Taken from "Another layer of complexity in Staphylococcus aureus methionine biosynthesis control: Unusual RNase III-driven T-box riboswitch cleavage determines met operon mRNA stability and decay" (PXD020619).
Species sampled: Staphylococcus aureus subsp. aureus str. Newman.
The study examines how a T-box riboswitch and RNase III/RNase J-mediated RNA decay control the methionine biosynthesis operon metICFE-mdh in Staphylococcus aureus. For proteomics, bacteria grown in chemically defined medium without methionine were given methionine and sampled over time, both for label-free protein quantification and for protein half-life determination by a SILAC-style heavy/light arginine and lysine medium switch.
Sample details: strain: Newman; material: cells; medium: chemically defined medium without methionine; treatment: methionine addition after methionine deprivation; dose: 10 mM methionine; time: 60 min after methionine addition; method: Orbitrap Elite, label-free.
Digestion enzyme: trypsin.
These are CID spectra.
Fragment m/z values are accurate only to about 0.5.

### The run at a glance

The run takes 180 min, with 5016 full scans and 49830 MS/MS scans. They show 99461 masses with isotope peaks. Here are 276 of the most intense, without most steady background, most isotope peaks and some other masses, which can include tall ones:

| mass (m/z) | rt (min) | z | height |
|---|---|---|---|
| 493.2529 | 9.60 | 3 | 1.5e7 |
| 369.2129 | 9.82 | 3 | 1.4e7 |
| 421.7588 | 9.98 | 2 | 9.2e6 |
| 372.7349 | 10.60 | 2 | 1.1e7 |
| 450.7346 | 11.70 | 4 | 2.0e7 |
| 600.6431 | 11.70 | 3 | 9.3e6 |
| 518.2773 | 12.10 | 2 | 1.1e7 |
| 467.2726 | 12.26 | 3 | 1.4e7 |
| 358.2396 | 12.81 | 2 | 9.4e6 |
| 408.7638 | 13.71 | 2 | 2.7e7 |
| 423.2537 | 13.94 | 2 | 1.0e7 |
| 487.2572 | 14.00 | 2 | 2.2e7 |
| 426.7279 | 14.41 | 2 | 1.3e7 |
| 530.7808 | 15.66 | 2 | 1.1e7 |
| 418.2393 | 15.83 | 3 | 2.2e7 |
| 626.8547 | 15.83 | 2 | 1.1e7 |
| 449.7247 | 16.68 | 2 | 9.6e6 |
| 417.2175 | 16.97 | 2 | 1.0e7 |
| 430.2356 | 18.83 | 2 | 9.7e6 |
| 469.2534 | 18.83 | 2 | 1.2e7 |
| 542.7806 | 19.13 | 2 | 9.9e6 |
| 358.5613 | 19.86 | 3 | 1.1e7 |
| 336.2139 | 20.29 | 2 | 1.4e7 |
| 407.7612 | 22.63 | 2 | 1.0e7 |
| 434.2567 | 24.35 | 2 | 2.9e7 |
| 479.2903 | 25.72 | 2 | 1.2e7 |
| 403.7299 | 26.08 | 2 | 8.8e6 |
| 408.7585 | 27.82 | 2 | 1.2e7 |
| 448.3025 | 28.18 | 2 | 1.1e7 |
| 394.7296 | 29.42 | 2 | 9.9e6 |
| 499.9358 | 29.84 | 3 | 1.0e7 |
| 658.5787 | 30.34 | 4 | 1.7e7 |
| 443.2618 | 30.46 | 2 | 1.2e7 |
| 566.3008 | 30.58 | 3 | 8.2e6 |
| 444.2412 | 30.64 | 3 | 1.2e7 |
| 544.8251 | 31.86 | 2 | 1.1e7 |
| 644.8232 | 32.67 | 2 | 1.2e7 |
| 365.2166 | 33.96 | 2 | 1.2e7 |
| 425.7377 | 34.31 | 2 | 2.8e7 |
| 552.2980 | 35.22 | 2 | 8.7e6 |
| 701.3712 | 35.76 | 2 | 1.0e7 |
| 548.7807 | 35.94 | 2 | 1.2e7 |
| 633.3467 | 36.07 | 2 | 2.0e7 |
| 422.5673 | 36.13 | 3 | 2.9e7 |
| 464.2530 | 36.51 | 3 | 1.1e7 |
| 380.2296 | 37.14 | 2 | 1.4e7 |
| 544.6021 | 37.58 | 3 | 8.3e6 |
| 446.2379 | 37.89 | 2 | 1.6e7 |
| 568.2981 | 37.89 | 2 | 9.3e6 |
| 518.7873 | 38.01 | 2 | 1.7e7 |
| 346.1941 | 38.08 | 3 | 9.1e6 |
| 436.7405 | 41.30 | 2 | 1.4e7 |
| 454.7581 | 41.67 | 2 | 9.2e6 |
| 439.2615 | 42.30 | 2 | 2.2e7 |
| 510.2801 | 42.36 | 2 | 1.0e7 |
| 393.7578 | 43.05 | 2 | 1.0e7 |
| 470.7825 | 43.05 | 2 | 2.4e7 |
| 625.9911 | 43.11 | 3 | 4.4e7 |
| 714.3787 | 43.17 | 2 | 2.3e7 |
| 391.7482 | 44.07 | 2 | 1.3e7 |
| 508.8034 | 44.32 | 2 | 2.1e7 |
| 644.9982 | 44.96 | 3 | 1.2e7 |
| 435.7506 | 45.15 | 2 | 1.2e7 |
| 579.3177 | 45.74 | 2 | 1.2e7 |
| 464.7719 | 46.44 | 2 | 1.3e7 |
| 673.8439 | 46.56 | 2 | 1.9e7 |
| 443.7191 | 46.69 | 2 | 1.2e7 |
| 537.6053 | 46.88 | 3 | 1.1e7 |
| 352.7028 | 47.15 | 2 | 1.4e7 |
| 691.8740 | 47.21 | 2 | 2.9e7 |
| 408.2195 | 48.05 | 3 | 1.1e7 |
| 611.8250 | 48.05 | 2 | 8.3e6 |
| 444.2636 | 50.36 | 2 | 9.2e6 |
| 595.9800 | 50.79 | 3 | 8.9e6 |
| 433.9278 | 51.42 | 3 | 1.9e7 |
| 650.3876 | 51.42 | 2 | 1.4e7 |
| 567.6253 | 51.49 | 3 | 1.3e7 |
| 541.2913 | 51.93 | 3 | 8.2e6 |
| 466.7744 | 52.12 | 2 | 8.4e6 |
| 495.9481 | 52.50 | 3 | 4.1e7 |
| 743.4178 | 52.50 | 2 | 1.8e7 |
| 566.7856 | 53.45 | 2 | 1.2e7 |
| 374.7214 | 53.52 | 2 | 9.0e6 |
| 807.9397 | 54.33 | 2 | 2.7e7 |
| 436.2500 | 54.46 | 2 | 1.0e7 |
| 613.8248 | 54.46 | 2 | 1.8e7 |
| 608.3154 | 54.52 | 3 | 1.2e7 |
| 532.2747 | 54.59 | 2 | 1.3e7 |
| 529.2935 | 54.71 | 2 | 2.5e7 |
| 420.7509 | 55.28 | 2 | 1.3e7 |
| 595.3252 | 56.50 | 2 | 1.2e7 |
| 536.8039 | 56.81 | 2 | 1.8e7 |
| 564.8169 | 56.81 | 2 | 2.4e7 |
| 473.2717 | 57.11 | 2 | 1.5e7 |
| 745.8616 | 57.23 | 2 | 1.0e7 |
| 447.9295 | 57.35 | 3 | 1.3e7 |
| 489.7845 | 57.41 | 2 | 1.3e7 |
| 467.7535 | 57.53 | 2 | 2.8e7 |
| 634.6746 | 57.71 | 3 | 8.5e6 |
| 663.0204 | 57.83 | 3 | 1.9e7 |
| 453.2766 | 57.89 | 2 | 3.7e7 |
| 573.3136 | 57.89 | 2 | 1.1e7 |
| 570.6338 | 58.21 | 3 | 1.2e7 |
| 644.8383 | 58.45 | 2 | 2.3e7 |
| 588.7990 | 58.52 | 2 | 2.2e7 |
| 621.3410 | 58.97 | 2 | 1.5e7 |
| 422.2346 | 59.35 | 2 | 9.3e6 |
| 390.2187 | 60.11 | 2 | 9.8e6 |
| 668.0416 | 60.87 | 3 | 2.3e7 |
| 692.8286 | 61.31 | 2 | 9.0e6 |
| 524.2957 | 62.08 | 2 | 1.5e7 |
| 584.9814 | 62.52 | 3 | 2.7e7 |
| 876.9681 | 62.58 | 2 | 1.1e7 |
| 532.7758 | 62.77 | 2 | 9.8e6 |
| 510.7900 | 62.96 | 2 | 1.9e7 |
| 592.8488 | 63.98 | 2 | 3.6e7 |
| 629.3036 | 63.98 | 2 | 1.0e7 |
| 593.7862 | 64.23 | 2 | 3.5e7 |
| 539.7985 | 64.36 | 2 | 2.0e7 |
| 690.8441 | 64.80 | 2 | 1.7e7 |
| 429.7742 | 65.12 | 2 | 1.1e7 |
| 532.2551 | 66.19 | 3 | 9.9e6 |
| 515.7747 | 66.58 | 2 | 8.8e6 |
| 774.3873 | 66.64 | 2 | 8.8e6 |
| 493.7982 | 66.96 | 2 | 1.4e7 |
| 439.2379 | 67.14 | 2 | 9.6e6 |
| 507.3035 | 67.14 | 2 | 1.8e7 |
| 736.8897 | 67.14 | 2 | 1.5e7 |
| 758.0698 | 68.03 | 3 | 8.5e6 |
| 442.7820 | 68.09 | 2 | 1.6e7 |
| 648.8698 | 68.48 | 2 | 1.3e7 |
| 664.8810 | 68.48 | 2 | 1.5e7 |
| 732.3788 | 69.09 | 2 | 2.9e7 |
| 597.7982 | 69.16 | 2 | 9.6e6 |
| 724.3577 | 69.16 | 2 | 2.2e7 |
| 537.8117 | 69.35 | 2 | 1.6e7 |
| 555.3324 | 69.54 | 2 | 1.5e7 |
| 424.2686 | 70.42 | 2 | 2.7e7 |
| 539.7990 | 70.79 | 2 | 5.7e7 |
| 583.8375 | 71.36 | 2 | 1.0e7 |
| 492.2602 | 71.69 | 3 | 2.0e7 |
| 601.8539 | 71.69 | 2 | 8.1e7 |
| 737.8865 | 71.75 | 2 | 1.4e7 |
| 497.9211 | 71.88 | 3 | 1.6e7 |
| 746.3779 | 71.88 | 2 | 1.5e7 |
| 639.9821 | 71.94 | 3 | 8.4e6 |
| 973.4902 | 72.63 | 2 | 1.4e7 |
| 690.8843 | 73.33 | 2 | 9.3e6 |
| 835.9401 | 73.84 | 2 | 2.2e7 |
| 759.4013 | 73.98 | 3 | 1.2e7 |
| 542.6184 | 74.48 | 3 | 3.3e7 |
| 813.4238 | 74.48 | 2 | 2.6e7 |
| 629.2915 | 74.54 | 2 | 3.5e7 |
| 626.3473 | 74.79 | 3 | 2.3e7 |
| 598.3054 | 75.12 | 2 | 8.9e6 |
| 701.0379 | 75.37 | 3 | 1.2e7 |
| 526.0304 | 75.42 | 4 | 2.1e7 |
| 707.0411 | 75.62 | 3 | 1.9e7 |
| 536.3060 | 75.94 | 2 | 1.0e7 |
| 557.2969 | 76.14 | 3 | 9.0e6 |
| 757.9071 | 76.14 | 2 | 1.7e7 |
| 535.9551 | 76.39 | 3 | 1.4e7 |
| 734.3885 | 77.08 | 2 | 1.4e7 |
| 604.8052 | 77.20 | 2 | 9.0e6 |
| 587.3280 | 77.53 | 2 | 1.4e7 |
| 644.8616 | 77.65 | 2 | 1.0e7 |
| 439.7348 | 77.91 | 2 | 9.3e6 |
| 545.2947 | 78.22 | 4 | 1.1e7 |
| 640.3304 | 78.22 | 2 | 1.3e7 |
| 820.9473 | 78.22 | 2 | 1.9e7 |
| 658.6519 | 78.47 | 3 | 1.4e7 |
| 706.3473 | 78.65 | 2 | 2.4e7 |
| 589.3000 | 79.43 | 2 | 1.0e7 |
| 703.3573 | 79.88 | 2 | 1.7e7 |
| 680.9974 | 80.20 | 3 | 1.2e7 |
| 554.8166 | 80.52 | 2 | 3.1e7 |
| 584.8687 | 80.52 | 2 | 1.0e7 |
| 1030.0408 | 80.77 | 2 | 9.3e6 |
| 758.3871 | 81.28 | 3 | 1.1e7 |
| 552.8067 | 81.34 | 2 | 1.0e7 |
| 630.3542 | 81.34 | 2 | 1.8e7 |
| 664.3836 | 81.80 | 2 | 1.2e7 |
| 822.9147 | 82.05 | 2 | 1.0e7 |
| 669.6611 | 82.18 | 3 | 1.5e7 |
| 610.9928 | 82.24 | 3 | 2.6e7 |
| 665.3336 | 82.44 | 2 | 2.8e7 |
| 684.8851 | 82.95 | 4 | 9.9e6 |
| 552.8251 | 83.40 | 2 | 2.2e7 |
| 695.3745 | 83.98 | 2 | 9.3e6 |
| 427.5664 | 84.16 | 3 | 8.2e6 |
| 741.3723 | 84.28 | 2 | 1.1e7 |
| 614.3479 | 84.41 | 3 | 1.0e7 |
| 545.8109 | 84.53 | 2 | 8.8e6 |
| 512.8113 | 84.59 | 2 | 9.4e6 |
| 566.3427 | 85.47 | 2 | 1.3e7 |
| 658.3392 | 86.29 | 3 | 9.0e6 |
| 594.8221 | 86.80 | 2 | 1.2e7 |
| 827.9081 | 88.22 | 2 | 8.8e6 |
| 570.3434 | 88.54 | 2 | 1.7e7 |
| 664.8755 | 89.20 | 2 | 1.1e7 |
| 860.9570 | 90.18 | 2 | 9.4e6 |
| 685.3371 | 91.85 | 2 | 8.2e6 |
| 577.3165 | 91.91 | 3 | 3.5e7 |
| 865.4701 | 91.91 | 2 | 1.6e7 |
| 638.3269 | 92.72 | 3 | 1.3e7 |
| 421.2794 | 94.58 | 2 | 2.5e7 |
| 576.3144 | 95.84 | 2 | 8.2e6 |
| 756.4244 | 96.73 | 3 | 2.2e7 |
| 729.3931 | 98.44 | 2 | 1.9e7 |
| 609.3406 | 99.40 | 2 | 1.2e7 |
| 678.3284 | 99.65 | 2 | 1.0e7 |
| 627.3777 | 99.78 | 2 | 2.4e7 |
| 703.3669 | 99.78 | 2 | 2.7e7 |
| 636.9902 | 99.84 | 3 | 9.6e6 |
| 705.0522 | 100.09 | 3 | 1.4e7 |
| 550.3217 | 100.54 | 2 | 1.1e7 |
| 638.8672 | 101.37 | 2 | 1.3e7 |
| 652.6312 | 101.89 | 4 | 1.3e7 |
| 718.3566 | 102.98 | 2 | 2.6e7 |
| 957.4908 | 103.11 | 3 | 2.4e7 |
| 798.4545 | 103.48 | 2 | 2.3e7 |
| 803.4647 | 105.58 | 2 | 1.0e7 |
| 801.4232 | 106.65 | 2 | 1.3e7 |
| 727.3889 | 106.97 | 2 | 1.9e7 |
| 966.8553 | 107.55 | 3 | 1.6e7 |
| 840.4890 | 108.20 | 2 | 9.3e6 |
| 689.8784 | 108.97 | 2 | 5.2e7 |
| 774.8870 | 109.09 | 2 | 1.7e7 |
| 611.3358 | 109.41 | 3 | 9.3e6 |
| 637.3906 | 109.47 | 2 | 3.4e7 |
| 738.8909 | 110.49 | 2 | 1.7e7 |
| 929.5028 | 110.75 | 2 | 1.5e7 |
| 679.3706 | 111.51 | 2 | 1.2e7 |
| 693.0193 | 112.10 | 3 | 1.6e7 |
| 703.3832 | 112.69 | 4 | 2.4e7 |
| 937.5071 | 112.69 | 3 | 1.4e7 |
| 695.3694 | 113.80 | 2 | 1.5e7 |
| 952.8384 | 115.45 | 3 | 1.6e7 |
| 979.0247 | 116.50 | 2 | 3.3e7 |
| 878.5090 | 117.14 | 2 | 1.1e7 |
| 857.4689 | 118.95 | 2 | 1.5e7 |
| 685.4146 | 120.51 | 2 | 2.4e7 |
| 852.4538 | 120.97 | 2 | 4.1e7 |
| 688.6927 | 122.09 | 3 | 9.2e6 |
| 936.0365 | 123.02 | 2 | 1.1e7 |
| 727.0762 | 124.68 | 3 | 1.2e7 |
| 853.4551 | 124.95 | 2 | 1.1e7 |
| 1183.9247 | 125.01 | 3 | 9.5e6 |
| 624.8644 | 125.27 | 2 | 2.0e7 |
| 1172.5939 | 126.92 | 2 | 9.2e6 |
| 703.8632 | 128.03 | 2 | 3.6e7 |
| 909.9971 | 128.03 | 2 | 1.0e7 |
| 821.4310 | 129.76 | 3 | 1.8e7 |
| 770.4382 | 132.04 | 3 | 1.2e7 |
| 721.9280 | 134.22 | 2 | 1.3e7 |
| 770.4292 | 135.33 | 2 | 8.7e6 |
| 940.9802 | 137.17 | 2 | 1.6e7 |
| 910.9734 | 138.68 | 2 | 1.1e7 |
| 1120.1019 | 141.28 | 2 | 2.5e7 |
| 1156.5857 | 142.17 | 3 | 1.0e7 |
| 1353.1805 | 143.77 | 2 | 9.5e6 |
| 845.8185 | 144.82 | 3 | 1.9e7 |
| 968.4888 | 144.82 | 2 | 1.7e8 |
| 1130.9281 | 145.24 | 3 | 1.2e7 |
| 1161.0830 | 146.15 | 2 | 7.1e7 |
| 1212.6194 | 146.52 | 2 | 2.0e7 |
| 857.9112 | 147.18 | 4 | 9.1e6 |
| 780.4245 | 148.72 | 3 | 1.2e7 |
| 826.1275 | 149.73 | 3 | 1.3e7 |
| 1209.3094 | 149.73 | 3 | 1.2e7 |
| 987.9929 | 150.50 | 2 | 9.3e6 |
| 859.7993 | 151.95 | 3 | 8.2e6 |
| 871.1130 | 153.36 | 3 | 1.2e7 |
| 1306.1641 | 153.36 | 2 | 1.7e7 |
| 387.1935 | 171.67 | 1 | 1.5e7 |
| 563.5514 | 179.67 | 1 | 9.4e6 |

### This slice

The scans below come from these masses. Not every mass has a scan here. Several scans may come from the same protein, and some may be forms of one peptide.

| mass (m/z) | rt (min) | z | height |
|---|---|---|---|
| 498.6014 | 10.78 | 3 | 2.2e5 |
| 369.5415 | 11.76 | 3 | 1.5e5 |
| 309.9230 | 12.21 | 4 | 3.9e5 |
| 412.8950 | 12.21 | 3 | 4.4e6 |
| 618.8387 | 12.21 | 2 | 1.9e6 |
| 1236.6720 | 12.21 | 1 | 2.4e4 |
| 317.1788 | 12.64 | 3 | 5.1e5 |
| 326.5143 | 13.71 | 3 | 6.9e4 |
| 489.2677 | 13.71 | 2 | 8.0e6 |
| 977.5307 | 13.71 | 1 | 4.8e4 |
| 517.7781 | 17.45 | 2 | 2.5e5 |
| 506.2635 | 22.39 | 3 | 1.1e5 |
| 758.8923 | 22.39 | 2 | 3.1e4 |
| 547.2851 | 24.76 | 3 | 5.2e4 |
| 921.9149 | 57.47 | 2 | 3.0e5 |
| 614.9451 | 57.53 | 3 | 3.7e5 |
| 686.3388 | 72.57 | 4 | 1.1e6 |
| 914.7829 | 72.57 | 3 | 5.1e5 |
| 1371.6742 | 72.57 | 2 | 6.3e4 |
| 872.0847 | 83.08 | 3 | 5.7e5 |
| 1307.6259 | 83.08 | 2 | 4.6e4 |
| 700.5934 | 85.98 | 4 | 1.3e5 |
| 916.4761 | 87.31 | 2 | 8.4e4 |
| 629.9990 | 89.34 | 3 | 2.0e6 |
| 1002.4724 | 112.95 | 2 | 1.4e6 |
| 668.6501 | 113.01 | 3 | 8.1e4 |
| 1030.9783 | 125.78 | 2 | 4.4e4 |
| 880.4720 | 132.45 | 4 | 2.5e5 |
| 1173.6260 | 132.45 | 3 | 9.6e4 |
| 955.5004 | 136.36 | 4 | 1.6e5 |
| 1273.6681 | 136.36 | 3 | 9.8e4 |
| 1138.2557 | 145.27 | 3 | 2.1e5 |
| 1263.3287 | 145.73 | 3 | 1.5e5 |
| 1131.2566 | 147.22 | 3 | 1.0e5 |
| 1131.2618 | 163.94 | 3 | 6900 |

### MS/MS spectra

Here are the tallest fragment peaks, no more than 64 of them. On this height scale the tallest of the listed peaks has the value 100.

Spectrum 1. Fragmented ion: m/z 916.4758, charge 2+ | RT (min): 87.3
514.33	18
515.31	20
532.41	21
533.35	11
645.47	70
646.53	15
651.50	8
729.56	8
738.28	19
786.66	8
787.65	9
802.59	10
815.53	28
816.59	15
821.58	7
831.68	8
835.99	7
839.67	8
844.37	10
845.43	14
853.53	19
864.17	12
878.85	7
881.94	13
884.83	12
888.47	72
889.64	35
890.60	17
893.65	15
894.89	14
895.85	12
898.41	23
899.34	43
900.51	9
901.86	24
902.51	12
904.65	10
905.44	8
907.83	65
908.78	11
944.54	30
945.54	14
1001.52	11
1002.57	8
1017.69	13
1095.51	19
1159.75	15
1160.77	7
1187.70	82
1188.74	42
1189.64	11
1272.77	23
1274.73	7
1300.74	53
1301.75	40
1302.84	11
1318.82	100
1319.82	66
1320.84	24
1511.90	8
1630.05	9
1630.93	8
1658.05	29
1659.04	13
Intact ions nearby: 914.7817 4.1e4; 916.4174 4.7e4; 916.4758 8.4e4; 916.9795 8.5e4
Peak annotations:
532.41 y4
645.47 y5 +L
831.68 y7 +GQ[+0.9840]
888.47 y8 +G
1017.69 y9 +E
1318.82 y12 +PGF
787.65 y14^2 +VR
1630.93 y15 +G
514.33 b6
815.53 b9 +PGF
944.54 b10 +E
1001.52 b11 +G
1187.70 b13 +GQ[+0.9840]
1300.74 b14 +L
1658.05 b17 +PLF
515.31 y4-17
864.17 y17-18^2
651.50 b8-17
1272.77 a14
907.83 precursor-18^2
646.53 y5 M+1
816.59 b9 M+1
889.64 y8 M+1
945.54 b10 M+1
1002.57 b11 M+1
1188.74 b13 M+1
1301.75 b14 M+1
1319.82 y12 M+1
1659.04 b17 M+1
Candidate: SGGGVRPGFEGGQ[+0.9840]LPLFR [confident]

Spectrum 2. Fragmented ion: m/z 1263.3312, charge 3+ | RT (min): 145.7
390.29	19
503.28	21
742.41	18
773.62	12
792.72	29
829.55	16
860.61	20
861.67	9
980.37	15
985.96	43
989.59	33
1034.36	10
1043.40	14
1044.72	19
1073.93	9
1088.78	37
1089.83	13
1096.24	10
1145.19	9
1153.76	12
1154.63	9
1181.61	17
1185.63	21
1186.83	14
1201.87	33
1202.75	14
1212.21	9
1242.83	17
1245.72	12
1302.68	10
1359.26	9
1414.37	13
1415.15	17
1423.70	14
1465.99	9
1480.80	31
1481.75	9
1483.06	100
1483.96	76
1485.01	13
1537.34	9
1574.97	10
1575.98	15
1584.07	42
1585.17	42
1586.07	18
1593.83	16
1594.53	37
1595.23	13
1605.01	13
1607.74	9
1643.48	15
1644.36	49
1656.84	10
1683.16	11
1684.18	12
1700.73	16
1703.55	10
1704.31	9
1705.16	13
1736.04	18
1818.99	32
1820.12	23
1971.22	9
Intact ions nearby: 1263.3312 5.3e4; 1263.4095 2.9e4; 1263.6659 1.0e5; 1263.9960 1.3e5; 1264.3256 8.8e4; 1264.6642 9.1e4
Peak annotations:
773.62 y7
860.61 y8 +S
989.59 y9 +E
1088.78 y10 +V
1201.87 y11 +L
1483.06 y14 +PAL
1584.07 y15 +T
792.72 y15^2
1683.16 y16 +V
985.96 y19^2 +GTE
1043.40 y20^2 +D
1181.61 y22^2 +FE
1302.68 y24^2 +NK
1593.83 y29^2
1643.48 y30^2 +V
1096.24 y30^3
503.28 b4
829.55 b7 +VNL
1185.63 b10 +DQL
1574.97 b13 +NKF
1818.99 b15 +ED
1153.76 b20^2
1465.99 y14-17
1034.36 y20-18^2
980.37 b17-18^2
390.29 y3 or b3
1044.72 b18-18^2 or a9
861.67 y8 M+1
1089.83 y10 M+1
1202.75 y11 M+1
1483.96 y14 M+1
1585.17 y15 M+1
1684.18 y16 M+1
1820.12 b15 M+1
Candidate: [+26.0157]-EYAIVNLDQLNKFEDGTEVTPALLVESGVVKNEK [fairly confident]

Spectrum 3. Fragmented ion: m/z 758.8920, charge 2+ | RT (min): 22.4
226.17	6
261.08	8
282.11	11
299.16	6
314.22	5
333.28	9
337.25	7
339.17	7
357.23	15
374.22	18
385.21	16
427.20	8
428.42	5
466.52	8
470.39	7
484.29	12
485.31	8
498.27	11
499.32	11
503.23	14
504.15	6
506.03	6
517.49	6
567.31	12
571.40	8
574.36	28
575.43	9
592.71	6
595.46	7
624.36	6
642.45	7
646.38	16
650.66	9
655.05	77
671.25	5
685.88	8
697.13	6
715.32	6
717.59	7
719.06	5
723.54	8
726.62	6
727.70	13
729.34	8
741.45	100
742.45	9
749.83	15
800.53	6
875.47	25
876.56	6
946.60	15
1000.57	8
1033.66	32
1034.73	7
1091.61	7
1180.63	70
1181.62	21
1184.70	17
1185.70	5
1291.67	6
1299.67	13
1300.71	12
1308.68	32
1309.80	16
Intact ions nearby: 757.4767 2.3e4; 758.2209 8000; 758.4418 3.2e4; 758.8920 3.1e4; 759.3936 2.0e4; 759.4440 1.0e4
Peak annotations:
333.28 y3 +DAK
646.38 y6 +EAI
875.47 y9 +SAA
946.60 y10 +A
1033.66 y11 +S
1180.63 y12 +F
1308.68 y13 +K
655.05 y13^2
723.54 y14^2 +H
337.25 b3 +AHK
484.29 b4 +F
571.40 b5 +S
642.45 b6 +A
729.34 b7 +S
800.53 b8 +A
1000.57 b10 +AE
1184.70 b12 +AI
1299.67 b13 +D
685.88 b14^2 +A
499.32 y5-18
1291.67 y13-17
624.36 b6-18
749.83 precursor-18^2
876.56 y9 M+1
1034.73 y11 M+1
1181.62 y12 M+1
1185.70 b12 M+1
1300.71 b13 M+1
1309.80 y13 M+1
Candidate: AHKFSASAAEAIDAK [confident]

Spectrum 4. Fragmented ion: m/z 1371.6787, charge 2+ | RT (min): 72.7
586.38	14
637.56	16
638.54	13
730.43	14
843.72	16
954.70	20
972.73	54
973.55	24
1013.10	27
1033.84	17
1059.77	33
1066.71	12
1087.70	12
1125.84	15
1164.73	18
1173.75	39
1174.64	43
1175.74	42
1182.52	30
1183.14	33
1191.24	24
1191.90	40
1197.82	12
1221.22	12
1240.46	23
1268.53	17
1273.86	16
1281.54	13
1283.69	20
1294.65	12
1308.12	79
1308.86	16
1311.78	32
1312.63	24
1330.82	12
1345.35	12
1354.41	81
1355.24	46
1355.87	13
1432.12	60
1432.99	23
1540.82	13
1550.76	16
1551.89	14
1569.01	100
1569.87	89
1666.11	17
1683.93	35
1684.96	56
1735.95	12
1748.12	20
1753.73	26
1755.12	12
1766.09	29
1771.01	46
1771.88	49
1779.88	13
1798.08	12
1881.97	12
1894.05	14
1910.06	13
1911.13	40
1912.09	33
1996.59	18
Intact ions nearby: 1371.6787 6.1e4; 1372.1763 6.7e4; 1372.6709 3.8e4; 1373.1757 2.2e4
Peak annotations:
730.43 y8
843.72 y9 +L
972.73 y10 +E
1087.70 y11 +D
1273.86 y13 +VS
637.56 y13^2
1330.82 y14 +G
1432.12 y15 +T
1569.01 y16 +H
1683.93 y17 +D
1911.13 y19 +NI
1191.24 y23^2
1059.77 b9
1311.78 b11 +DH
1771.01 b16
954.70 y10-18
1894.05 y19-17
1294.65 b11-17
1881.97 b17-18
1283.69 a11
1174.64 b10 or y12
1550.76 b14-18 or y16-18
973.55 y10 M+1
1312.63 b11 M+1
1432.99 y15 M+1
1569.87 y16 M+1
1771.88 b16 M+1
1912.09 y19 M+1
Candidate: FVDNNEINIDHTGVSDELGGQGVGKK [fairly confident]

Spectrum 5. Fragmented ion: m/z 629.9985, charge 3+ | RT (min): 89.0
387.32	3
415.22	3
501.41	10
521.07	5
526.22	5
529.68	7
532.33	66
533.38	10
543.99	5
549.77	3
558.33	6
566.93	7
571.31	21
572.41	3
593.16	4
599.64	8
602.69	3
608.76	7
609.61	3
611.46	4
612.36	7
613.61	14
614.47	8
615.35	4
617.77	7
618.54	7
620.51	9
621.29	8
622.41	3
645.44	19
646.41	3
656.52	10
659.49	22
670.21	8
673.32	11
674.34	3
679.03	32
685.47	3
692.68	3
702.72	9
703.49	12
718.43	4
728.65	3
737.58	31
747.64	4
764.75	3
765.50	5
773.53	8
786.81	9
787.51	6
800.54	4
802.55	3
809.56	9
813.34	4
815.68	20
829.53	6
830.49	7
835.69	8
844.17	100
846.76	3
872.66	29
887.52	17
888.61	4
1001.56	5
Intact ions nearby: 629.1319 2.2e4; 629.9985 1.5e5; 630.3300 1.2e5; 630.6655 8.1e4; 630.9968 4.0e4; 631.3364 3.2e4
Relative to scan 1, this peptide measures about 56.04 Da heavier. The peaks in common include that scan's y4 and y5. Shifted by that mass, divided by the ion's charge: scan 1's y7 to 887.52 (y8 here), y14^2 to 815.68 (y15^2 here).
Peak annotations:
532.33 y4
645.44 y5 +L
773.53 y6 +Q
830.49 y7 +G
887.52 y8 +G
659.49 y12^2
737.58 y13^2 +R
786.81 y14^2 +V
815.68 y15^2 +G
844.17 y16^2 +G
872.66 y17^2 +G
415.22 b5
571.31 b6 +R
1001.56 b10
501.41 b10^2
558.33 b12^2 +GG
679.03 b14^2 +QL
533.38 y4 M+1
572.41 b6 M+1
646.41 y5 M+1
888.61 y8 M+1
Candidate: [+57.0215]-SGGGVRPGFEGGQLPLFR [leaning]

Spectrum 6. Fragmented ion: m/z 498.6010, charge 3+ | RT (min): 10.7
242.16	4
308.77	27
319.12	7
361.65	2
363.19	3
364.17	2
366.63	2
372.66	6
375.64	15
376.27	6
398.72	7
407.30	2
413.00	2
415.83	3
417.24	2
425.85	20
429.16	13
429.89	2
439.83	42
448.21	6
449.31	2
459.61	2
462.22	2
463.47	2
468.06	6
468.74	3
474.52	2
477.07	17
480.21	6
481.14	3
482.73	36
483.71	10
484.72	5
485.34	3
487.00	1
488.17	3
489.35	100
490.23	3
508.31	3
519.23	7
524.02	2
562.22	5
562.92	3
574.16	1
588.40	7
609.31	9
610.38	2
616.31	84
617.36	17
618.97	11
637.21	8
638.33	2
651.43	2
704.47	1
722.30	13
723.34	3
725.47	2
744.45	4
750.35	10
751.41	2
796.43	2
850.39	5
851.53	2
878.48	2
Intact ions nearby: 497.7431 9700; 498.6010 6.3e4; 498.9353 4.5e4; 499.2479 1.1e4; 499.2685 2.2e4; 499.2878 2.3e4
Peak annotations:
319.12 y3 +GSR
448.21 y4 +E
519.23 y5 +A
616.31 y6 +P
308.77 y6^2
744.45 y7 +K
372.66 y7^2
429.16 y8^2 +L
637.21 b5
750.35 b6 +L
375.64 b6^2
878.48 b7 +K
439.83 b7^2
588.40 b10^2 +PAE
508.31 b4-18
609.31 a5
449.31 y4 M+1
617.36 y6 M+1
638.33 b5 M+1
751.41 b6 M+1
Candidate: M[+15.9949]KLHE[-18.0106]LKPAEGSR [tentative]; or MKLH[+15.9949]E[-18.0106]LKPAEGSR [doubtful]

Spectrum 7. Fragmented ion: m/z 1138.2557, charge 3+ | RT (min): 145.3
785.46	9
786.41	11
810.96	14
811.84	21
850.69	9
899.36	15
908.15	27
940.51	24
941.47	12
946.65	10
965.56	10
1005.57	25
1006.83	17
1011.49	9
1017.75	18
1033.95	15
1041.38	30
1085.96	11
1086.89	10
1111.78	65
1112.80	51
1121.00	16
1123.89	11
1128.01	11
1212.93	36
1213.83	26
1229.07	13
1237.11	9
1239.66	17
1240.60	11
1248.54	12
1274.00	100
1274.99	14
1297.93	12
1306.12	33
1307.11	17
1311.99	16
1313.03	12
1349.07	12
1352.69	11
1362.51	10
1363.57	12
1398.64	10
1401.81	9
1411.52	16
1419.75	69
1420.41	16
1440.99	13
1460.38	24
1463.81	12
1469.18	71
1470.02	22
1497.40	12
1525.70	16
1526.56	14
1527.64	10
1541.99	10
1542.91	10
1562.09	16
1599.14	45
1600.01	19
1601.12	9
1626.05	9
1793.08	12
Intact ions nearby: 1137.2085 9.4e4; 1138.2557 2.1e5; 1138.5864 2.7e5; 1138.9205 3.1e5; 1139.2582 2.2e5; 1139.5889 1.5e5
Peak annotations:
1111.78 y11
1212.93 y12 +T
1311.99 y13 +V
1440.99 y14 +E
1541.99 y15 +T
1599.14 y16 +G
1006.83 y19^2 +FE[+21.9819]D
1128.01 y21^2 +NK
1248.54 y23^2 +QL
1306.12 y24^2 +D
1362.51 y25^2 +L
1469.18 y27^2 +VN
1525.70 y28^2 +I
1041.38 y29^3 +A
1274.00 b11
1401.81 b12 +K
850.69 b14^2 +FE[+21.9819]
908.15 b15^2 +D
1349.07 b24^2
1398.64 b25^2 +V
1112.80 y11 M+1
1213.83 y12 M+1
1274.99 b11 M+1
1313.03 y13 M+1
1542.91 y15 M+1
1600.01 y16 M+1
Candidate: EYAIVNLDQLNKFEDGTEVTPALLVESGVVK plus a sodium ion in place of a proton (+21.982 Da), site not determined [fairly confident]

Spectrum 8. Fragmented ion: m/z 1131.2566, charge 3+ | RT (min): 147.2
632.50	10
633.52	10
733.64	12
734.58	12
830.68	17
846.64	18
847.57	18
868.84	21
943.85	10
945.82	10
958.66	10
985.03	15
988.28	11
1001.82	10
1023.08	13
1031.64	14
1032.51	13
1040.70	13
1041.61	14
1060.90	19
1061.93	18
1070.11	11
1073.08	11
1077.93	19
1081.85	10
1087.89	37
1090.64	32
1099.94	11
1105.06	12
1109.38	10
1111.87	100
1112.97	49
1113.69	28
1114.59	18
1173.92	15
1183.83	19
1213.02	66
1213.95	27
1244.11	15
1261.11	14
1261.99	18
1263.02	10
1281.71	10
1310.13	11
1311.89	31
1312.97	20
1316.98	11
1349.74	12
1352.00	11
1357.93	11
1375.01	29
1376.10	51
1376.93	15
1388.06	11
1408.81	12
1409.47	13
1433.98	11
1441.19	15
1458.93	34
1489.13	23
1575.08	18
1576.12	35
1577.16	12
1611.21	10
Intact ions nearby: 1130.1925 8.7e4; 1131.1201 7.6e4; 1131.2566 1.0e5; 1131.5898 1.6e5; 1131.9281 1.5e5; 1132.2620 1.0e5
Compared with scan 7, the neutral mass is about 21.00 Da lighter. The peaks in common include scan 7's y11, y12 and y13. Shifted by that mass, divided by the ion's charge: that scan's b25^2 to 1388.06, y25^2 to 1352.00.
Peak annotations:
830.68 y8
943.85 y9 +L
1111.87 y11 +PA
1213.02 y12 +T
1311.89 y13 +V
1173.92 y22^2
1352.00 y25^2 +LDQ
1408.81 y26^2 +N
1090.64 b19^2
1281.71 b23^2
1388.06 b25^2 +LV
1081.85 b19-18^2
1112.97 y11 M+1
1213.95 y12 M+1
1312.97 y13 M+1
Candidate: EYAIVNLDQLN[+0.9840]KFEDGTEVTPALLVESGVVK [tentative]; or EYAIVN[+0.9840]LDQLNKFEDGTEVTPALLVESGVVK [doubtful]; or EYAIVNLDQ[+0.9840]LNKFEDGTEVTPALLVESGVVK [doubtful]

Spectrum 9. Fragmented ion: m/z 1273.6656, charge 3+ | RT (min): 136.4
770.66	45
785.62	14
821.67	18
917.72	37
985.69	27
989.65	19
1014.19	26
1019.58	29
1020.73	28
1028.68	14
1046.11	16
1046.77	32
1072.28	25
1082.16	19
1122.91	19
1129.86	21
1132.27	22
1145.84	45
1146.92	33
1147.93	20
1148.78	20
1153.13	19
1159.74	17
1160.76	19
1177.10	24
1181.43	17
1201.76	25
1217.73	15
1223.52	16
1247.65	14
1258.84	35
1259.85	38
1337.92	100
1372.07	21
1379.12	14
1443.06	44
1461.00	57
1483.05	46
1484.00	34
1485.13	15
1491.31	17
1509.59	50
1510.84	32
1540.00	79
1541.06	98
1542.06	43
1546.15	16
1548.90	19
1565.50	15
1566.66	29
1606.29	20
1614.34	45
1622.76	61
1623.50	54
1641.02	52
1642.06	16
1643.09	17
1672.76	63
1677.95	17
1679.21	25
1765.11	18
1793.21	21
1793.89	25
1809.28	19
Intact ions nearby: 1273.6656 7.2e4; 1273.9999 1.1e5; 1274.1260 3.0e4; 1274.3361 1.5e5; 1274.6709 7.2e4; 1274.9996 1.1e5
Peak annotations:
917.72 y8
1046.77 y9 +E
1145.84 y10 +V
1258.84 y11 +L
1372.07 y12 +L
1443.06 y13 +A
1540.00 y14 +P
770.66 y14^2
1641.02 y15 +T
985.69 y18^2 +TEV
1014.19 y19^2 +G
1565.50 y28^2
1622.76 y29^2 +N
1159.74 b10
1548.90 b13 +NKF
1677.95 b14 +E
1793.21 b15 +D
1337.92 b24^2
785.62 b7-18
1765.11 a15
1028.68 b9-18 or y9-18
1146.92 y10 M+1
1642.06 y15 M+1
Candidate: EYAIVNLDQLNKFEDGTEVTPALLVESGVVK[+57.0215]NEK [doubtful]; or EYAIVNLDQLNKFEDGTEVTPALLVESGVVKNE[+57.0215]K [doubtful]

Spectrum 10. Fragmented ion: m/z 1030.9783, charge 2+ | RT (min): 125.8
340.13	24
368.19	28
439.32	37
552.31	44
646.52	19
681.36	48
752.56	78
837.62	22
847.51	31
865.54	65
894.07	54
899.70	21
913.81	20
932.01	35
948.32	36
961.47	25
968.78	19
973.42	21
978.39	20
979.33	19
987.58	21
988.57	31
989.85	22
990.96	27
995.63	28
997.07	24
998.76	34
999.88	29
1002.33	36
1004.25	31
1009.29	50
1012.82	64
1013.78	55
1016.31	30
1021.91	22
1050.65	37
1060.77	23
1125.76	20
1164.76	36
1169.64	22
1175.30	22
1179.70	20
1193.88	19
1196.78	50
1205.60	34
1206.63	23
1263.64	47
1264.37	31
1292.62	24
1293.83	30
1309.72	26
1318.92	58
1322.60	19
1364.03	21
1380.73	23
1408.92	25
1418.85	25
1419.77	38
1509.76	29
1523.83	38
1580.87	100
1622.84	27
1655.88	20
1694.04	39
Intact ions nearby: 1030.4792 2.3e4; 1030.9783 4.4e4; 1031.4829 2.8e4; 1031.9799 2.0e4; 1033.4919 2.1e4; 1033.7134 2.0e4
Peak annotations:
439.32 y3 +TYR
552.31 y4 +I
681.36 y5 +E
752.56 y6 +A
865.54 y7 +L
1050.65 y9 +NA
1164.76 y10 +N
1293.83 y11 +E
1408.92 y12 +D
1523.83 y13 +D
1580.87 y14 +G
1694.04 y15 +I
847.51 y15^2
368.19 b2 +[+57.0215]-FY
1125.76 b9
1196.78 b10 +A
1309.72 b11 +L
1380.73 b12 +A
1509.76 b13 +E
1622.84 b14 +I
1179.70 b10-17
1292.62 b11-17
340.13 a2
1021.91 precursor-18^2
Candidate: [+57.0215]-FYIGDDENNALAEITYR [leaning]

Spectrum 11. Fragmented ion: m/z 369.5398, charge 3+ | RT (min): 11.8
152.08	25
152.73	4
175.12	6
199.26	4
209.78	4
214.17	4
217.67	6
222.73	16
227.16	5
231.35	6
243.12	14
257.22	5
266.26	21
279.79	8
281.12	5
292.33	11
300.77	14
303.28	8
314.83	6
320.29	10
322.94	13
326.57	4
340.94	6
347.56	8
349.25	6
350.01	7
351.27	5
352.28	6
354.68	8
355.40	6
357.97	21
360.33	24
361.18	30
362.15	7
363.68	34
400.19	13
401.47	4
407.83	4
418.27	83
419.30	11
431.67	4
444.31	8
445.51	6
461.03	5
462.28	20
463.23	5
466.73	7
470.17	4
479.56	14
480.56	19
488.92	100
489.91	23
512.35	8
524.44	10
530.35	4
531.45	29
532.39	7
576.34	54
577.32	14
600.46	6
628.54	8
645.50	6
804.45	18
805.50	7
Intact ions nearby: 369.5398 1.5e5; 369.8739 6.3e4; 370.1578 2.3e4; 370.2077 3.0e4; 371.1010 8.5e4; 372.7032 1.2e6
Peak annotations:
303.28 y2 +RK
418.27 y3 +N[+0.9840]
531.45 y4 +I
266.26 y4^2
645.50 y5 +N
214.17 b2 +RG
361.18 b3 +F
462.28 b4 +T
576.34 b5 +N
804.45 b7 +IN[+0.9840]
400.19 y3-18
444.31 b4-18
222.73 b4-18^2
363.68 precursor-18^3
362.15 b3 M+1
419.30 y3 M+1
463.23 b4 M+1
532.39 y4 M+1
577.32 b5 M+1
805.50 b7 M+1
Candidate: RGFTNIN[+0.9840]RK [confident]

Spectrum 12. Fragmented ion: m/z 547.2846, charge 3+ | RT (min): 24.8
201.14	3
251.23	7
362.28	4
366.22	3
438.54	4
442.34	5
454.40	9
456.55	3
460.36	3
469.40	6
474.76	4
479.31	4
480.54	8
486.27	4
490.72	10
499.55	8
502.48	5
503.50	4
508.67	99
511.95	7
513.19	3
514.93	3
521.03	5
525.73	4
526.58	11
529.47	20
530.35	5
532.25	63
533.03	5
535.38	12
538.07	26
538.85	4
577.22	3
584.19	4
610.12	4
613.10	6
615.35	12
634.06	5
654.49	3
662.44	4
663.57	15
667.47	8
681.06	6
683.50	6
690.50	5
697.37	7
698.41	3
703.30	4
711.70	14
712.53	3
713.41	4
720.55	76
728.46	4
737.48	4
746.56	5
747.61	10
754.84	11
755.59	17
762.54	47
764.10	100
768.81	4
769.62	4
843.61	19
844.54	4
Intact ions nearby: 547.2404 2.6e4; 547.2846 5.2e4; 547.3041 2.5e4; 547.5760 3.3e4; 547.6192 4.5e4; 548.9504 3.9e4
Peak annotations:
584.19 y5
697.37 y6 +L
663.57 y11^2
720.55 y12^2 +N
480.54 y12^3
764.10 y13^2 +S
201.14 b2 +IS
747.61 b13^2
754.84 y13-18^2
711.70 y12-18^2 or y12-17^2
698.41 y6 M+1
Candidate: ISNTERLELDNAHK [confident]

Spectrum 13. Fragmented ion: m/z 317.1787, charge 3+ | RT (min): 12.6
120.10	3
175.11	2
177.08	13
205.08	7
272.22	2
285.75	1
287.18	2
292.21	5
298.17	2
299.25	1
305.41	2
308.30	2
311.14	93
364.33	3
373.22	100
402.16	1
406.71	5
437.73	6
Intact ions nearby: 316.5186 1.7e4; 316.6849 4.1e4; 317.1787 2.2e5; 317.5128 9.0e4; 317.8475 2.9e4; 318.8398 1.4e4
Peak annotations:
373.22 y6^2
205.08 b2 +GF
364.33 y6-18^2
177.08 a2
311.14 precursor-18^3
120.10 immonium F
Candidate: GFTNINRK [leaning]

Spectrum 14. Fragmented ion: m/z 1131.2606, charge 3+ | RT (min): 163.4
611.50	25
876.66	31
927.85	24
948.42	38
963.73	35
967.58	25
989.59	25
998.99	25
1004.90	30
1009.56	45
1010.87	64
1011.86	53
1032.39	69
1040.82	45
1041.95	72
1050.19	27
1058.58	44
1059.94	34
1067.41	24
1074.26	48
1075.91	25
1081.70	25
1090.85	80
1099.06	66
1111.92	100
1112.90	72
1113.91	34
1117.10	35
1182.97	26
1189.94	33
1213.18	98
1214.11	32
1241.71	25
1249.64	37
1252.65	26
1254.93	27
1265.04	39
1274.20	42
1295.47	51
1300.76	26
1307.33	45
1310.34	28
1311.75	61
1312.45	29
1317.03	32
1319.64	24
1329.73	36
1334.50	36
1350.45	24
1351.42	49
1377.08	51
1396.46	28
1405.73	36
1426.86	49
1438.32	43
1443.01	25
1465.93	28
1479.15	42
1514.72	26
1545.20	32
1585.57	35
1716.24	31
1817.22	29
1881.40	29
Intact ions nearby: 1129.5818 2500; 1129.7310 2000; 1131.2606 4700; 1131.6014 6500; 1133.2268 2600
Relative to scan 7, this peptide measures about 20.99 Da lighter. Recurring here: that scan's y11 and y13. Moved by the same mass, divided by the ion's charge: that scan's y21^2 to 1117.10, y24^2 to 1295.47, y28^2 to 1514.72.
Peak annotations:
1111.92 y11
1311.75 y13 +VT
1059.94 y20^2
1117.10 y21^2 +N[+0.9840]
1295.47 y24^2 +DQL
1514.72 y28^2
1090.85 b19^2
1189.94 b21^2 +TP
967.58 b17-18^2
1081.70 b19-18^2
1112.90 y11 M+1
Candidate: EYAIVNLDQLN[+0.9840]KFEDGTEVTPALLVESGVVK [tentative]

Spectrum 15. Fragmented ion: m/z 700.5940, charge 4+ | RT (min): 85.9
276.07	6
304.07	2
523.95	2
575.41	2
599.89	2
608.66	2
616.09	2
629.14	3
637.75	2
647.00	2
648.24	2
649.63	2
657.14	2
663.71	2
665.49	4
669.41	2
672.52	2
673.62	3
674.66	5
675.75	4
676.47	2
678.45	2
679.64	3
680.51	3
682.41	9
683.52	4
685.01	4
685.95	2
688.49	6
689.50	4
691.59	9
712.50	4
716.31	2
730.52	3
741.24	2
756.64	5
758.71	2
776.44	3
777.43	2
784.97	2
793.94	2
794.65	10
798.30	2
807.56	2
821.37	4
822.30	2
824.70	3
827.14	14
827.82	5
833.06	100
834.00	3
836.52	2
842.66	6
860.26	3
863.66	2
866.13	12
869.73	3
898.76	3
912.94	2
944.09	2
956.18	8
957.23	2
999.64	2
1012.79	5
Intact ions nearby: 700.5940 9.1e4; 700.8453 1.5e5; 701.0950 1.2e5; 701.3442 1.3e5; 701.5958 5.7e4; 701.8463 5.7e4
Peak annotations:
730.52 y8
842.66 y17^2
956.18 y19^2 +NI
794.65 y23^3
833.06 y24^3 +D
866.13 y25^3 +V
827.14 y24-18^3 or y24-17^3
Candidate: [+57.0215]-FVDNNEINIDHTGVSDELGGQGVGKK [leaning]

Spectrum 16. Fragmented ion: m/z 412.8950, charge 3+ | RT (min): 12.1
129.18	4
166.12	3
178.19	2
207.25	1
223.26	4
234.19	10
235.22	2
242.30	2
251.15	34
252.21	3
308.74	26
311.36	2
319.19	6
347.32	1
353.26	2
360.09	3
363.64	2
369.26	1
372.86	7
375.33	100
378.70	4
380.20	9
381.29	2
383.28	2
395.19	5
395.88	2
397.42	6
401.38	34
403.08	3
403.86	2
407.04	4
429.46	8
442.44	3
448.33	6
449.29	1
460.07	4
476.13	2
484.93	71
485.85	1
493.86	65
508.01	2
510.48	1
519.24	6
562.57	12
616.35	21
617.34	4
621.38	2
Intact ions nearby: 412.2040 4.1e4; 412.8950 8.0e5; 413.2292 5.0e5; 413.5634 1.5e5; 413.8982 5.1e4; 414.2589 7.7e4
Peak annotations:
319.19 y3 +GSR
448.33 y4 +E
519.24 y5 +A
616.35 y6 +P
308.74 y6^2
372.86 y7^2 +K
429.46 y8^2 +L
493.86 y9^2 +E
562.57 y10^2 +H
375.33 y10^3
251.15 b2 +LH
380.20 b3 +E
621.38 b5 +LK
395.19 b7^2 +PA
484.93 y9-18^2
223.26 a2
234.19 b6-18^3 or b2-17
381.29 b3 M+1
449.29 y4 M+1
617.34 y6 M+1
Candidate: LHELKPAEGSR [confident]

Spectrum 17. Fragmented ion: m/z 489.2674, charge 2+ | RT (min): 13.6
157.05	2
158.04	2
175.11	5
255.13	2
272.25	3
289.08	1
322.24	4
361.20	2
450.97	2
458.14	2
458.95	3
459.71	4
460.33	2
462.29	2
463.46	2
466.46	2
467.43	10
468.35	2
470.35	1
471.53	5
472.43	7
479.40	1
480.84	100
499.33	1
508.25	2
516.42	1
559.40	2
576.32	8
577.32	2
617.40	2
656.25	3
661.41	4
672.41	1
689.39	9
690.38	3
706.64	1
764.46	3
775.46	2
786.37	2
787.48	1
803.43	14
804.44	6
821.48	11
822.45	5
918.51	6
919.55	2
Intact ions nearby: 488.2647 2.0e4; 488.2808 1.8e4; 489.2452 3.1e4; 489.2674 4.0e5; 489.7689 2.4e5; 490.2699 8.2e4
Peak annotations:
175.11 y1 +R
617.40 y5
764.46 y6 +F
821.48 y7 +G
462.29 b4
576.32 b5 +N
689.39 b6 +I
803.43 b7 +N
157.05 y1-18
272.25 y2-17
786.37 b7-17
661.41 a6
775.46 a7
577.32 b5 M+1
690.38 b6 M+1
787.48 b7-17 M+1
822.45 y7 M+1
Candidate: RGFTNINR [confident]

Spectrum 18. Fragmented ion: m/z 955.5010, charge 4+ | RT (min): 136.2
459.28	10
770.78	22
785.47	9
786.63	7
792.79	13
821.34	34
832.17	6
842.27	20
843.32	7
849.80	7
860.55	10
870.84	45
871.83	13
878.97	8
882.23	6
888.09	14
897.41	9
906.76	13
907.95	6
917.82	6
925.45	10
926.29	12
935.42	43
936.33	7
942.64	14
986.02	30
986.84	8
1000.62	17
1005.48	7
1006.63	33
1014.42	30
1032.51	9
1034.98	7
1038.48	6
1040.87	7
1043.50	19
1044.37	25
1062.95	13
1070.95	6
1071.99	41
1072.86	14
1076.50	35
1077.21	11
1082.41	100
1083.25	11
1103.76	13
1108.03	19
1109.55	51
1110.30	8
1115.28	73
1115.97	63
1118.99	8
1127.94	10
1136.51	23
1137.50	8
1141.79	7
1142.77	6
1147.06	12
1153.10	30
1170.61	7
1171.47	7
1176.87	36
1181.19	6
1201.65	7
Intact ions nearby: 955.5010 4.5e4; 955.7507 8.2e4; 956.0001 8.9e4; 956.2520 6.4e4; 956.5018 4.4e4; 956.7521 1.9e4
Peak annotations: no ion series assigned
Candidate: not identified

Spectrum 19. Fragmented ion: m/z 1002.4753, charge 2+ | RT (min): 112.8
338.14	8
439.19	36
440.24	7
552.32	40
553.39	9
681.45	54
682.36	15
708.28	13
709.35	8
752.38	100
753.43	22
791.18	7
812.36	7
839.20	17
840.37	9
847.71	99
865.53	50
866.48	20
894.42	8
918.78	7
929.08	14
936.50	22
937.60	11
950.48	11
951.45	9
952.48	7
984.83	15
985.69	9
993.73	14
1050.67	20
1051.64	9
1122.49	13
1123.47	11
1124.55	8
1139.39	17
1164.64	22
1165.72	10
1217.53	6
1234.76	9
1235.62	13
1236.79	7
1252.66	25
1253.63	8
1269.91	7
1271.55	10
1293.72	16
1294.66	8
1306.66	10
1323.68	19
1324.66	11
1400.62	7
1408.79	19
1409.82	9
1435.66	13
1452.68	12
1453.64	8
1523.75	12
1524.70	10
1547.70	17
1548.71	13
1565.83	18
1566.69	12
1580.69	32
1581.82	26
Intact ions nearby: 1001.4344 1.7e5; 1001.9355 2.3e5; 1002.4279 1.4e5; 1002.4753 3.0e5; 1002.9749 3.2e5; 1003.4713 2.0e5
Peak annotations:
338.14 y2 +YR
439.19 y3 +T
552.32 y4 +I
681.45 y5 +E
752.38 y6 +A
865.53 y7 +L
1050.67 y9 +NA
1164.64 y10 +N
1293.72 y11 +E
1408.79 y12 +D
1523.75 y13 +D
1580.69 y14 +G
791.18 y14^2
847.71 y15^2 +I
929.08 y16^2 +Y
1139.39 b10
1252.66 b11 +L
1323.68 b12 +A
1452.68 b13 +E
1565.83 b14 +I
918.78 y8-18
1122.49 b10-17
1235.62 b11-17
1306.66 b12-17
1435.66 b13-17
1547.70 b14-18
812.36 a7
936.50 y8 or b8-18
993.73 precursor-18^2
440.24 y3 M+1
553.39 y4 M+1
682.36 y5 M+1
753.43 y6 M+1
866.48 y7 M+1
1051.64 y9 M+1
1165.72 y10 M+1
1236.79 b11-17 M+1
1253.63 b11 M+1
1294.66 y11 M+1
1324.66 b12 M+1
1409.82 y12 M+1
1453.64 b13 M+1
1524.70 y13 M+1
1566.69 b14 M+1
1581.82 y14 M+1
Candidate: FYIGDDENNALAEITYR [confident]

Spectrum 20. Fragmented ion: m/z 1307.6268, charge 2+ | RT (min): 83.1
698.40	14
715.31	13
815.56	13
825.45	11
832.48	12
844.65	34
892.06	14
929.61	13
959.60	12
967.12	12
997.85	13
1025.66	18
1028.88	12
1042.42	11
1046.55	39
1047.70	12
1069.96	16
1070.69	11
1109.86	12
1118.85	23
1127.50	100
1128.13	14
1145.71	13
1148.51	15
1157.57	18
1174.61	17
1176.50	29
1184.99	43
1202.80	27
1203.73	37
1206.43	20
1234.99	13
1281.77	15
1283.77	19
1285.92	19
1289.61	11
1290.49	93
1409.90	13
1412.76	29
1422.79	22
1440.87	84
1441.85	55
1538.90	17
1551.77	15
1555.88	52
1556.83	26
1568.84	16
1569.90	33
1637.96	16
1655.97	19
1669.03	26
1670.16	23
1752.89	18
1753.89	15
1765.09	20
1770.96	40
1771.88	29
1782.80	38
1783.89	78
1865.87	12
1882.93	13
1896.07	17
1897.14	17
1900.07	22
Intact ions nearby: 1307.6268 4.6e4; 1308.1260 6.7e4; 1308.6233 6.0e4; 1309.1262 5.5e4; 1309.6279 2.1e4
Relative to scan 4, this peptide measures about 128.10 Da lighter. Shared peaks include scan 4's b16. Shifted by that mass: that scan's y10 to 844.65 (y9 here), y11 to 959.60 (y10 here), y13 to 1145.71 (y12 here), y14 to 1202.80 (y13 here), y16 to 1440.87 (y15 here).
Peak annotations:
844.65 y9
959.60 y10 +D
1046.55 y11 +S
1145.71 y12 +V
1202.80 y13 +G
1440.87 y15 +HT
1555.88 y16 +D
1669.03 y17 +I
892.06 y18^2 +N
1896.07 y19 +I
1127.50 y22^2 +NNE
1184.99 y23^2 +D
832.48 b7
1174.61 b10 +NID
1412.76 b12 +HT
1568.84 b14 +GV
1655.97 b15 +S
1770.96 b16 +D
1900.07 b17 +E
1128.13 b21^2
1206.43 b23^2 +GV
1538.90 y16-17
815.56 b7-17
929.61 b8-17
1157.57 b10-17
1551.77 b14-17
1637.96 b15-18
1752.89 b16-18
1882.93 b17-17
1283.77 a11
1047.70 y11 M+1
1441.85 y15 M+1
1556.83 y16 M+1
1670.16 y17 M+1
1771.88 b16 M+1
1897.14 y19 M+1
Candidate: FVDNNEINIDHTGVSDELGGQGVGK [confident]

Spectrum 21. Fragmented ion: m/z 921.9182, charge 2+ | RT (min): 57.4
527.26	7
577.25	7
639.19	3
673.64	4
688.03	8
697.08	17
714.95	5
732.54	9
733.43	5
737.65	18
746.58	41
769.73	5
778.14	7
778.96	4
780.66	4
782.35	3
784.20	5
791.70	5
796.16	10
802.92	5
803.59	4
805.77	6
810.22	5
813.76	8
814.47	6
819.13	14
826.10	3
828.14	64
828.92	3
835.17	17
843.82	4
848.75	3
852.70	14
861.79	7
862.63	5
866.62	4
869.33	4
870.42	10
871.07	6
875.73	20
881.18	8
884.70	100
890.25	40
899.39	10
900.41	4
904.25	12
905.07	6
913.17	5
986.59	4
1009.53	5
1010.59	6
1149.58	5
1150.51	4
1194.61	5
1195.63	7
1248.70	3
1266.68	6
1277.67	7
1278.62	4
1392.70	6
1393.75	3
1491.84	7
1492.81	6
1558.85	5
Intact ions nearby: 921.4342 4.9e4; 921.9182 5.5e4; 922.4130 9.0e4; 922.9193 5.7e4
Peak annotations:
1558.85 y13
527.26 b4
899.39 b7 +KED
986.59 b8 +S
1149.58 b9 +Y
1277.67 b10 +Q
1392.70 b11 +D
697.08 b11^2
1491.84 b12 +V
746.58 b12^2
828.14 b13^2 +Y
884.70 b14^2 +L
688.03 b11-18^2
819.13 b13-18^2
900.41 b7 M+1
1150.51 b9 M+1
1278.62 b10 M+1
1393.75 b11 M+1
1492.81 b12 M+1
Candidate: HM[+15.9949]LEKEDSYQDVYLG [confident]

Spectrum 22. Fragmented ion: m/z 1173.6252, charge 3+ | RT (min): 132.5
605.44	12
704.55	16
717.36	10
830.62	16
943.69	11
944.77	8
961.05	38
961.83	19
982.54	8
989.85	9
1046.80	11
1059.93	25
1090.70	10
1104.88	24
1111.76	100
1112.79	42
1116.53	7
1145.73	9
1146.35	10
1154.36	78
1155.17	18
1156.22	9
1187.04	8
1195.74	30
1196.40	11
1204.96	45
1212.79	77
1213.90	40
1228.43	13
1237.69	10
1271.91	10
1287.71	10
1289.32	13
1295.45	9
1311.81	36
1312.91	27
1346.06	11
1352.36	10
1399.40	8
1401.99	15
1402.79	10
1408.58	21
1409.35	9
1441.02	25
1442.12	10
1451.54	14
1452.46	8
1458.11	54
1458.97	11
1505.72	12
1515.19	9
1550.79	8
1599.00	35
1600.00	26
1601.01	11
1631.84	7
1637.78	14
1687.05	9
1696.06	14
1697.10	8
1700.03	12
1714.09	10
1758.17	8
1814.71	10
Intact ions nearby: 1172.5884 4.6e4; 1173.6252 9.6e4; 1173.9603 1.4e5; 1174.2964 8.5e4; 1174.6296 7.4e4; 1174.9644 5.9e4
Compared with scan 7, this peptide measures about 106.11 Da heavier. Shared peaks include that scan's y11, y12, y13, y14 and y16. Moved by the same mass, divided by the ion's charge: scan 7's b15^2 to 961.05 (b16^2 here), b24^2 to 1401.99 (b25^2 here), b25^2 to 1451.54 (b26^2 here), y19^2 to 1059.93 (y20^2 here).
Peak annotations:
830.62 y8
943.69 y9 +L
1111.76 y11 +PA
1212.79 y12 +T
1311.81 y13 +V
1441.02 y14 +E
1599.00 y16 +GT
1714.09 y17 +D
1059.93 y20^2 +KFE
1116.53 y21^2 +N
1408.58 y26^2
1458.11 y27^2 +V
1631.84 y30^2 +YAI
605.44 b5
704.55 b6 +V
1046.80 b9 +NLD
1287.71 b11 +QL
961.05 b16^2
989.85 b17^2 +G
1104.88 b19^2 +TE
1154.36 b20^2 +V
1204.96 b21^2 +T
1401.99 b25^2
1451.54 b26^2 +V
1637.78 b30^2
1228.43 y23-18^2
1399.40 y26-18^2
1195.74 b21-18^2 or y12-17
1687.05 b31^2 or y31-18^2
1696.06 y31^2 or y17-18
944.77 y9 M+1
1112.79 y11 M+1
1213.90 y12 M+1
1312.91 y13 M+1
1442.12 y14 M+1
1600.00 y16 M+1
Candidate: KEYAIVNLDQLNKFEDGTEVTPALLVESGVVK [confident]

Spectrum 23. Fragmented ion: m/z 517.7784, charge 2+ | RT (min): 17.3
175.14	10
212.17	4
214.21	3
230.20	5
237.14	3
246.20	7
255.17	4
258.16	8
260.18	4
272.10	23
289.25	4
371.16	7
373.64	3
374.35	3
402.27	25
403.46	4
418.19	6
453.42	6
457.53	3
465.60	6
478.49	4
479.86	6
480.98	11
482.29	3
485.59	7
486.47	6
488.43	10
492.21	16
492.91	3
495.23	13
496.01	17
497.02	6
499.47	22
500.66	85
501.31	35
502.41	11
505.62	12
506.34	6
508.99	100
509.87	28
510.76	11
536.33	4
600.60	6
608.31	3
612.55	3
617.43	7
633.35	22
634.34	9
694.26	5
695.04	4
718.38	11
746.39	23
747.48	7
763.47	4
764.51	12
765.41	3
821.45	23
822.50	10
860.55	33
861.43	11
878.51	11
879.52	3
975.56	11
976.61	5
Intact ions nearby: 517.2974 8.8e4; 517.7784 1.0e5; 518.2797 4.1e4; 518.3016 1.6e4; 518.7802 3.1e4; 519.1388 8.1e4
Compared with scan 17, the neutral mass is about 57.02 Da heavier. The peaks in common include that scan's y1, y5, y6 and y7. Shifted by that mass: that scan's b5 to 633.35, b6 to 746.39, b7 to 860.55.
Peak annotations:
175.14 y1 +R
289.25 y2 +N
402.27 y3 +I
617.43 y5 +TN
764.51 y6 +F
821.45 y7 +G
214.21 b1 +[+57.0215]-R
418.19 b3 +GF
633.35 b5 +TN
746.39 b6 +I
860.55 b7 +N
272.10 y2-17
501.31 b4-18
718.38 a6
508.99 precursor-18^2
403.46 y3 M+1
502.41 b4-18 M+1
634.34 b5 M+1
765.41 y6 M+1
822.50 y7 M+1
861.43 b7 M+1
Candidate: [+57.0215]-RGFTNINR [leaning]

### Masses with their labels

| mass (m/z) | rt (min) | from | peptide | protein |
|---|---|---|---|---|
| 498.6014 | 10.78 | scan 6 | M[+15.9949]KLHE[-18.0106]LKPAEGSR (uncertain) | rplO, if the peptide is right |
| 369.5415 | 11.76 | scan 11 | RGFTNIN[+0.9840]RK | rplO |
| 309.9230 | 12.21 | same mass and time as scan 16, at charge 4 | LHELKPAEGSR | rplO |
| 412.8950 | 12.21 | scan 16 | LHELKPAEGSR | rplO |
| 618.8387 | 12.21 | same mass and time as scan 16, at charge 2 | LHELKPAEGSR | rplO |
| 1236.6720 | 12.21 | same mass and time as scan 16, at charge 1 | LHELKPAEGSR | rplO |
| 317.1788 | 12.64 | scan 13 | GFTNINRK (uncertain) | rplO, if the peptide is right |
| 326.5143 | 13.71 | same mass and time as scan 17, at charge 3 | RGFTNINR | rplO |
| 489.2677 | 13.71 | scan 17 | RGFTNINR | rplO |
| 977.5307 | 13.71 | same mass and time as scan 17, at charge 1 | RGFTNINR | rplO |
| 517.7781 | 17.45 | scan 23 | [+57.0215]-RGFTNINR (uncertain) | rplO, if the peptide is right |
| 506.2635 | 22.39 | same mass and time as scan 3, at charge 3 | AHKFSASAAEAIDAK | rplO |
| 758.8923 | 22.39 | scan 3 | AHKFSASAAEAIDAK | rplO |
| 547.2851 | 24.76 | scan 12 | ISNTERLELDNAHK | ABC transporter ATP-binding protein (A0A0H3KEV4) |
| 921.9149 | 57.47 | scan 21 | HM[+15.9949]LEKEDSYQDVYLG | Acetyltransferase, GNAT family protein (A0A0H3KAG0) |
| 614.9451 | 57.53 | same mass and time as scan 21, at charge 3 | HM[+15.9949]LEKEDSYQDVYLG | Acetyltransferase, GNAT family protein (A0A0H3KAG0) |
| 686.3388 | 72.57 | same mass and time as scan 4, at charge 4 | FVDNNEINIDHTGVSDELGGQGVGKK | Acetyltransferase, GNAT family protein (A0A0H3KAG0) |
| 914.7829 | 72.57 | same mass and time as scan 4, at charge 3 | FVDNNEINIDHTGVSDELGGQGVGKK | Acetyltransferase, GNAT family protein (A0A0H3KAG0) |
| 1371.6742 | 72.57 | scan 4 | FVDNNEINIDHTGVSDELGGQGVGKK | Acetyltransferase, GNAT family protein (A0A0H3KAG0) |
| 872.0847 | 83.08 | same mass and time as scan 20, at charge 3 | FVDNNEINIDHTGVSDELGGQGVGK | Acetyltransferase, GNAT family protein (A0A0H3KAG0) |
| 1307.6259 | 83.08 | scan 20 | FVDNNEINIDHTGVSDELGGQGVGK | Acetyltransferase, GNAT family protein (A0A0H3KAG0) |
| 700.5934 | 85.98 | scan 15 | [+57.0215]-FVDNNEINIDHTGVSDELGGQGVGKK (uncertain) | Acetyltransferase, GNAT family protein (A0A0H3KAG0), if the peptide is right |
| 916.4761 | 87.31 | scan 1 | SGGGVRPGFEGGQ[+0.9840]LPLFR | rplO |
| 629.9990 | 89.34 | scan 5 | [+57.0215]-SGGGVRPGFEGGQLPLFR (uncertain) | rplO, if the peptide is right |
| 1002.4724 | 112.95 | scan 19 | FYIGDDENNALAEITYR | Acetyltransferase, GNAT family protein (A0A0H3KAG0) |
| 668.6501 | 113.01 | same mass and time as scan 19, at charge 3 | FYIGDDENNALAEITYR | Acetyltransferase, GNAT family protein (A0A0H3KAG0) |
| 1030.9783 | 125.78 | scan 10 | [+57.0215]-FYIGDDENNALAEITYR (uncertain) | Acetyltransferase, GNAT family protein (A0A0H3KAG0), if the peptide is right |
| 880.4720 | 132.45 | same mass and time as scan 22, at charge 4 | KEYAIVNLDQLNKFEDGTEVTPALLVESGVVK | rplO |
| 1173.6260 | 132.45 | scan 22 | KEYAIVNLDQLNKFEDGTEVTPALLVESGVVK | rplO |
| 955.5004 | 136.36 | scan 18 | unknown | - |
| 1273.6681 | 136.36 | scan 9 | EYAIVNLDQLNKFEDGTEVTPALLVESGVVK[+57.0215]NEK (only a guess) | rplO, if the peptide is right |
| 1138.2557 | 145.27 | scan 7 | EYAIVNLDQLNKFEDGTEVTPALLVESGVVK, carrying a sodium ion in place of a proton (+21.982 Da) at an undetermined site | rplO |
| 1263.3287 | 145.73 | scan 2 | [+26.0157]-EYAIVNLDQLNKFEDGTEVTPALLVESGVVKNEK | rplO |
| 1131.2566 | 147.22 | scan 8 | EYAIVNLDQLN[+0.9840]KFEDGTEVTPALLVESGVVK (uncertain) | rplO, if the peptide is right |
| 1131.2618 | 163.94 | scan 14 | EYAIVNLDQLN[+0.9840]KFEDGTEVTPALLVESGVVK (uncertain) | rplO, if the peptide is right |

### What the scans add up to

- Scans 1, 2, 3, 7, 11, 16, 17 and 22: 8 peptides of Large ribosomal subunit protein uL15 (rplO, A6QJ73). These scans cover residues 3-13, 42-59, 64-106 and 125-139 of its 146 residues. Scans 5, 6, 8, 9, 13, 14 and 23 may belong here too.
- Scans 4, 19, 20 and 21: 4 peptides of Acetyltransferase, GNAT family protein (NWMN_2419, A0A0H3KAG0). These scans cover residues 16-58 and 83-97 of its 97 residues. Scans 10 and 15 may belong here too.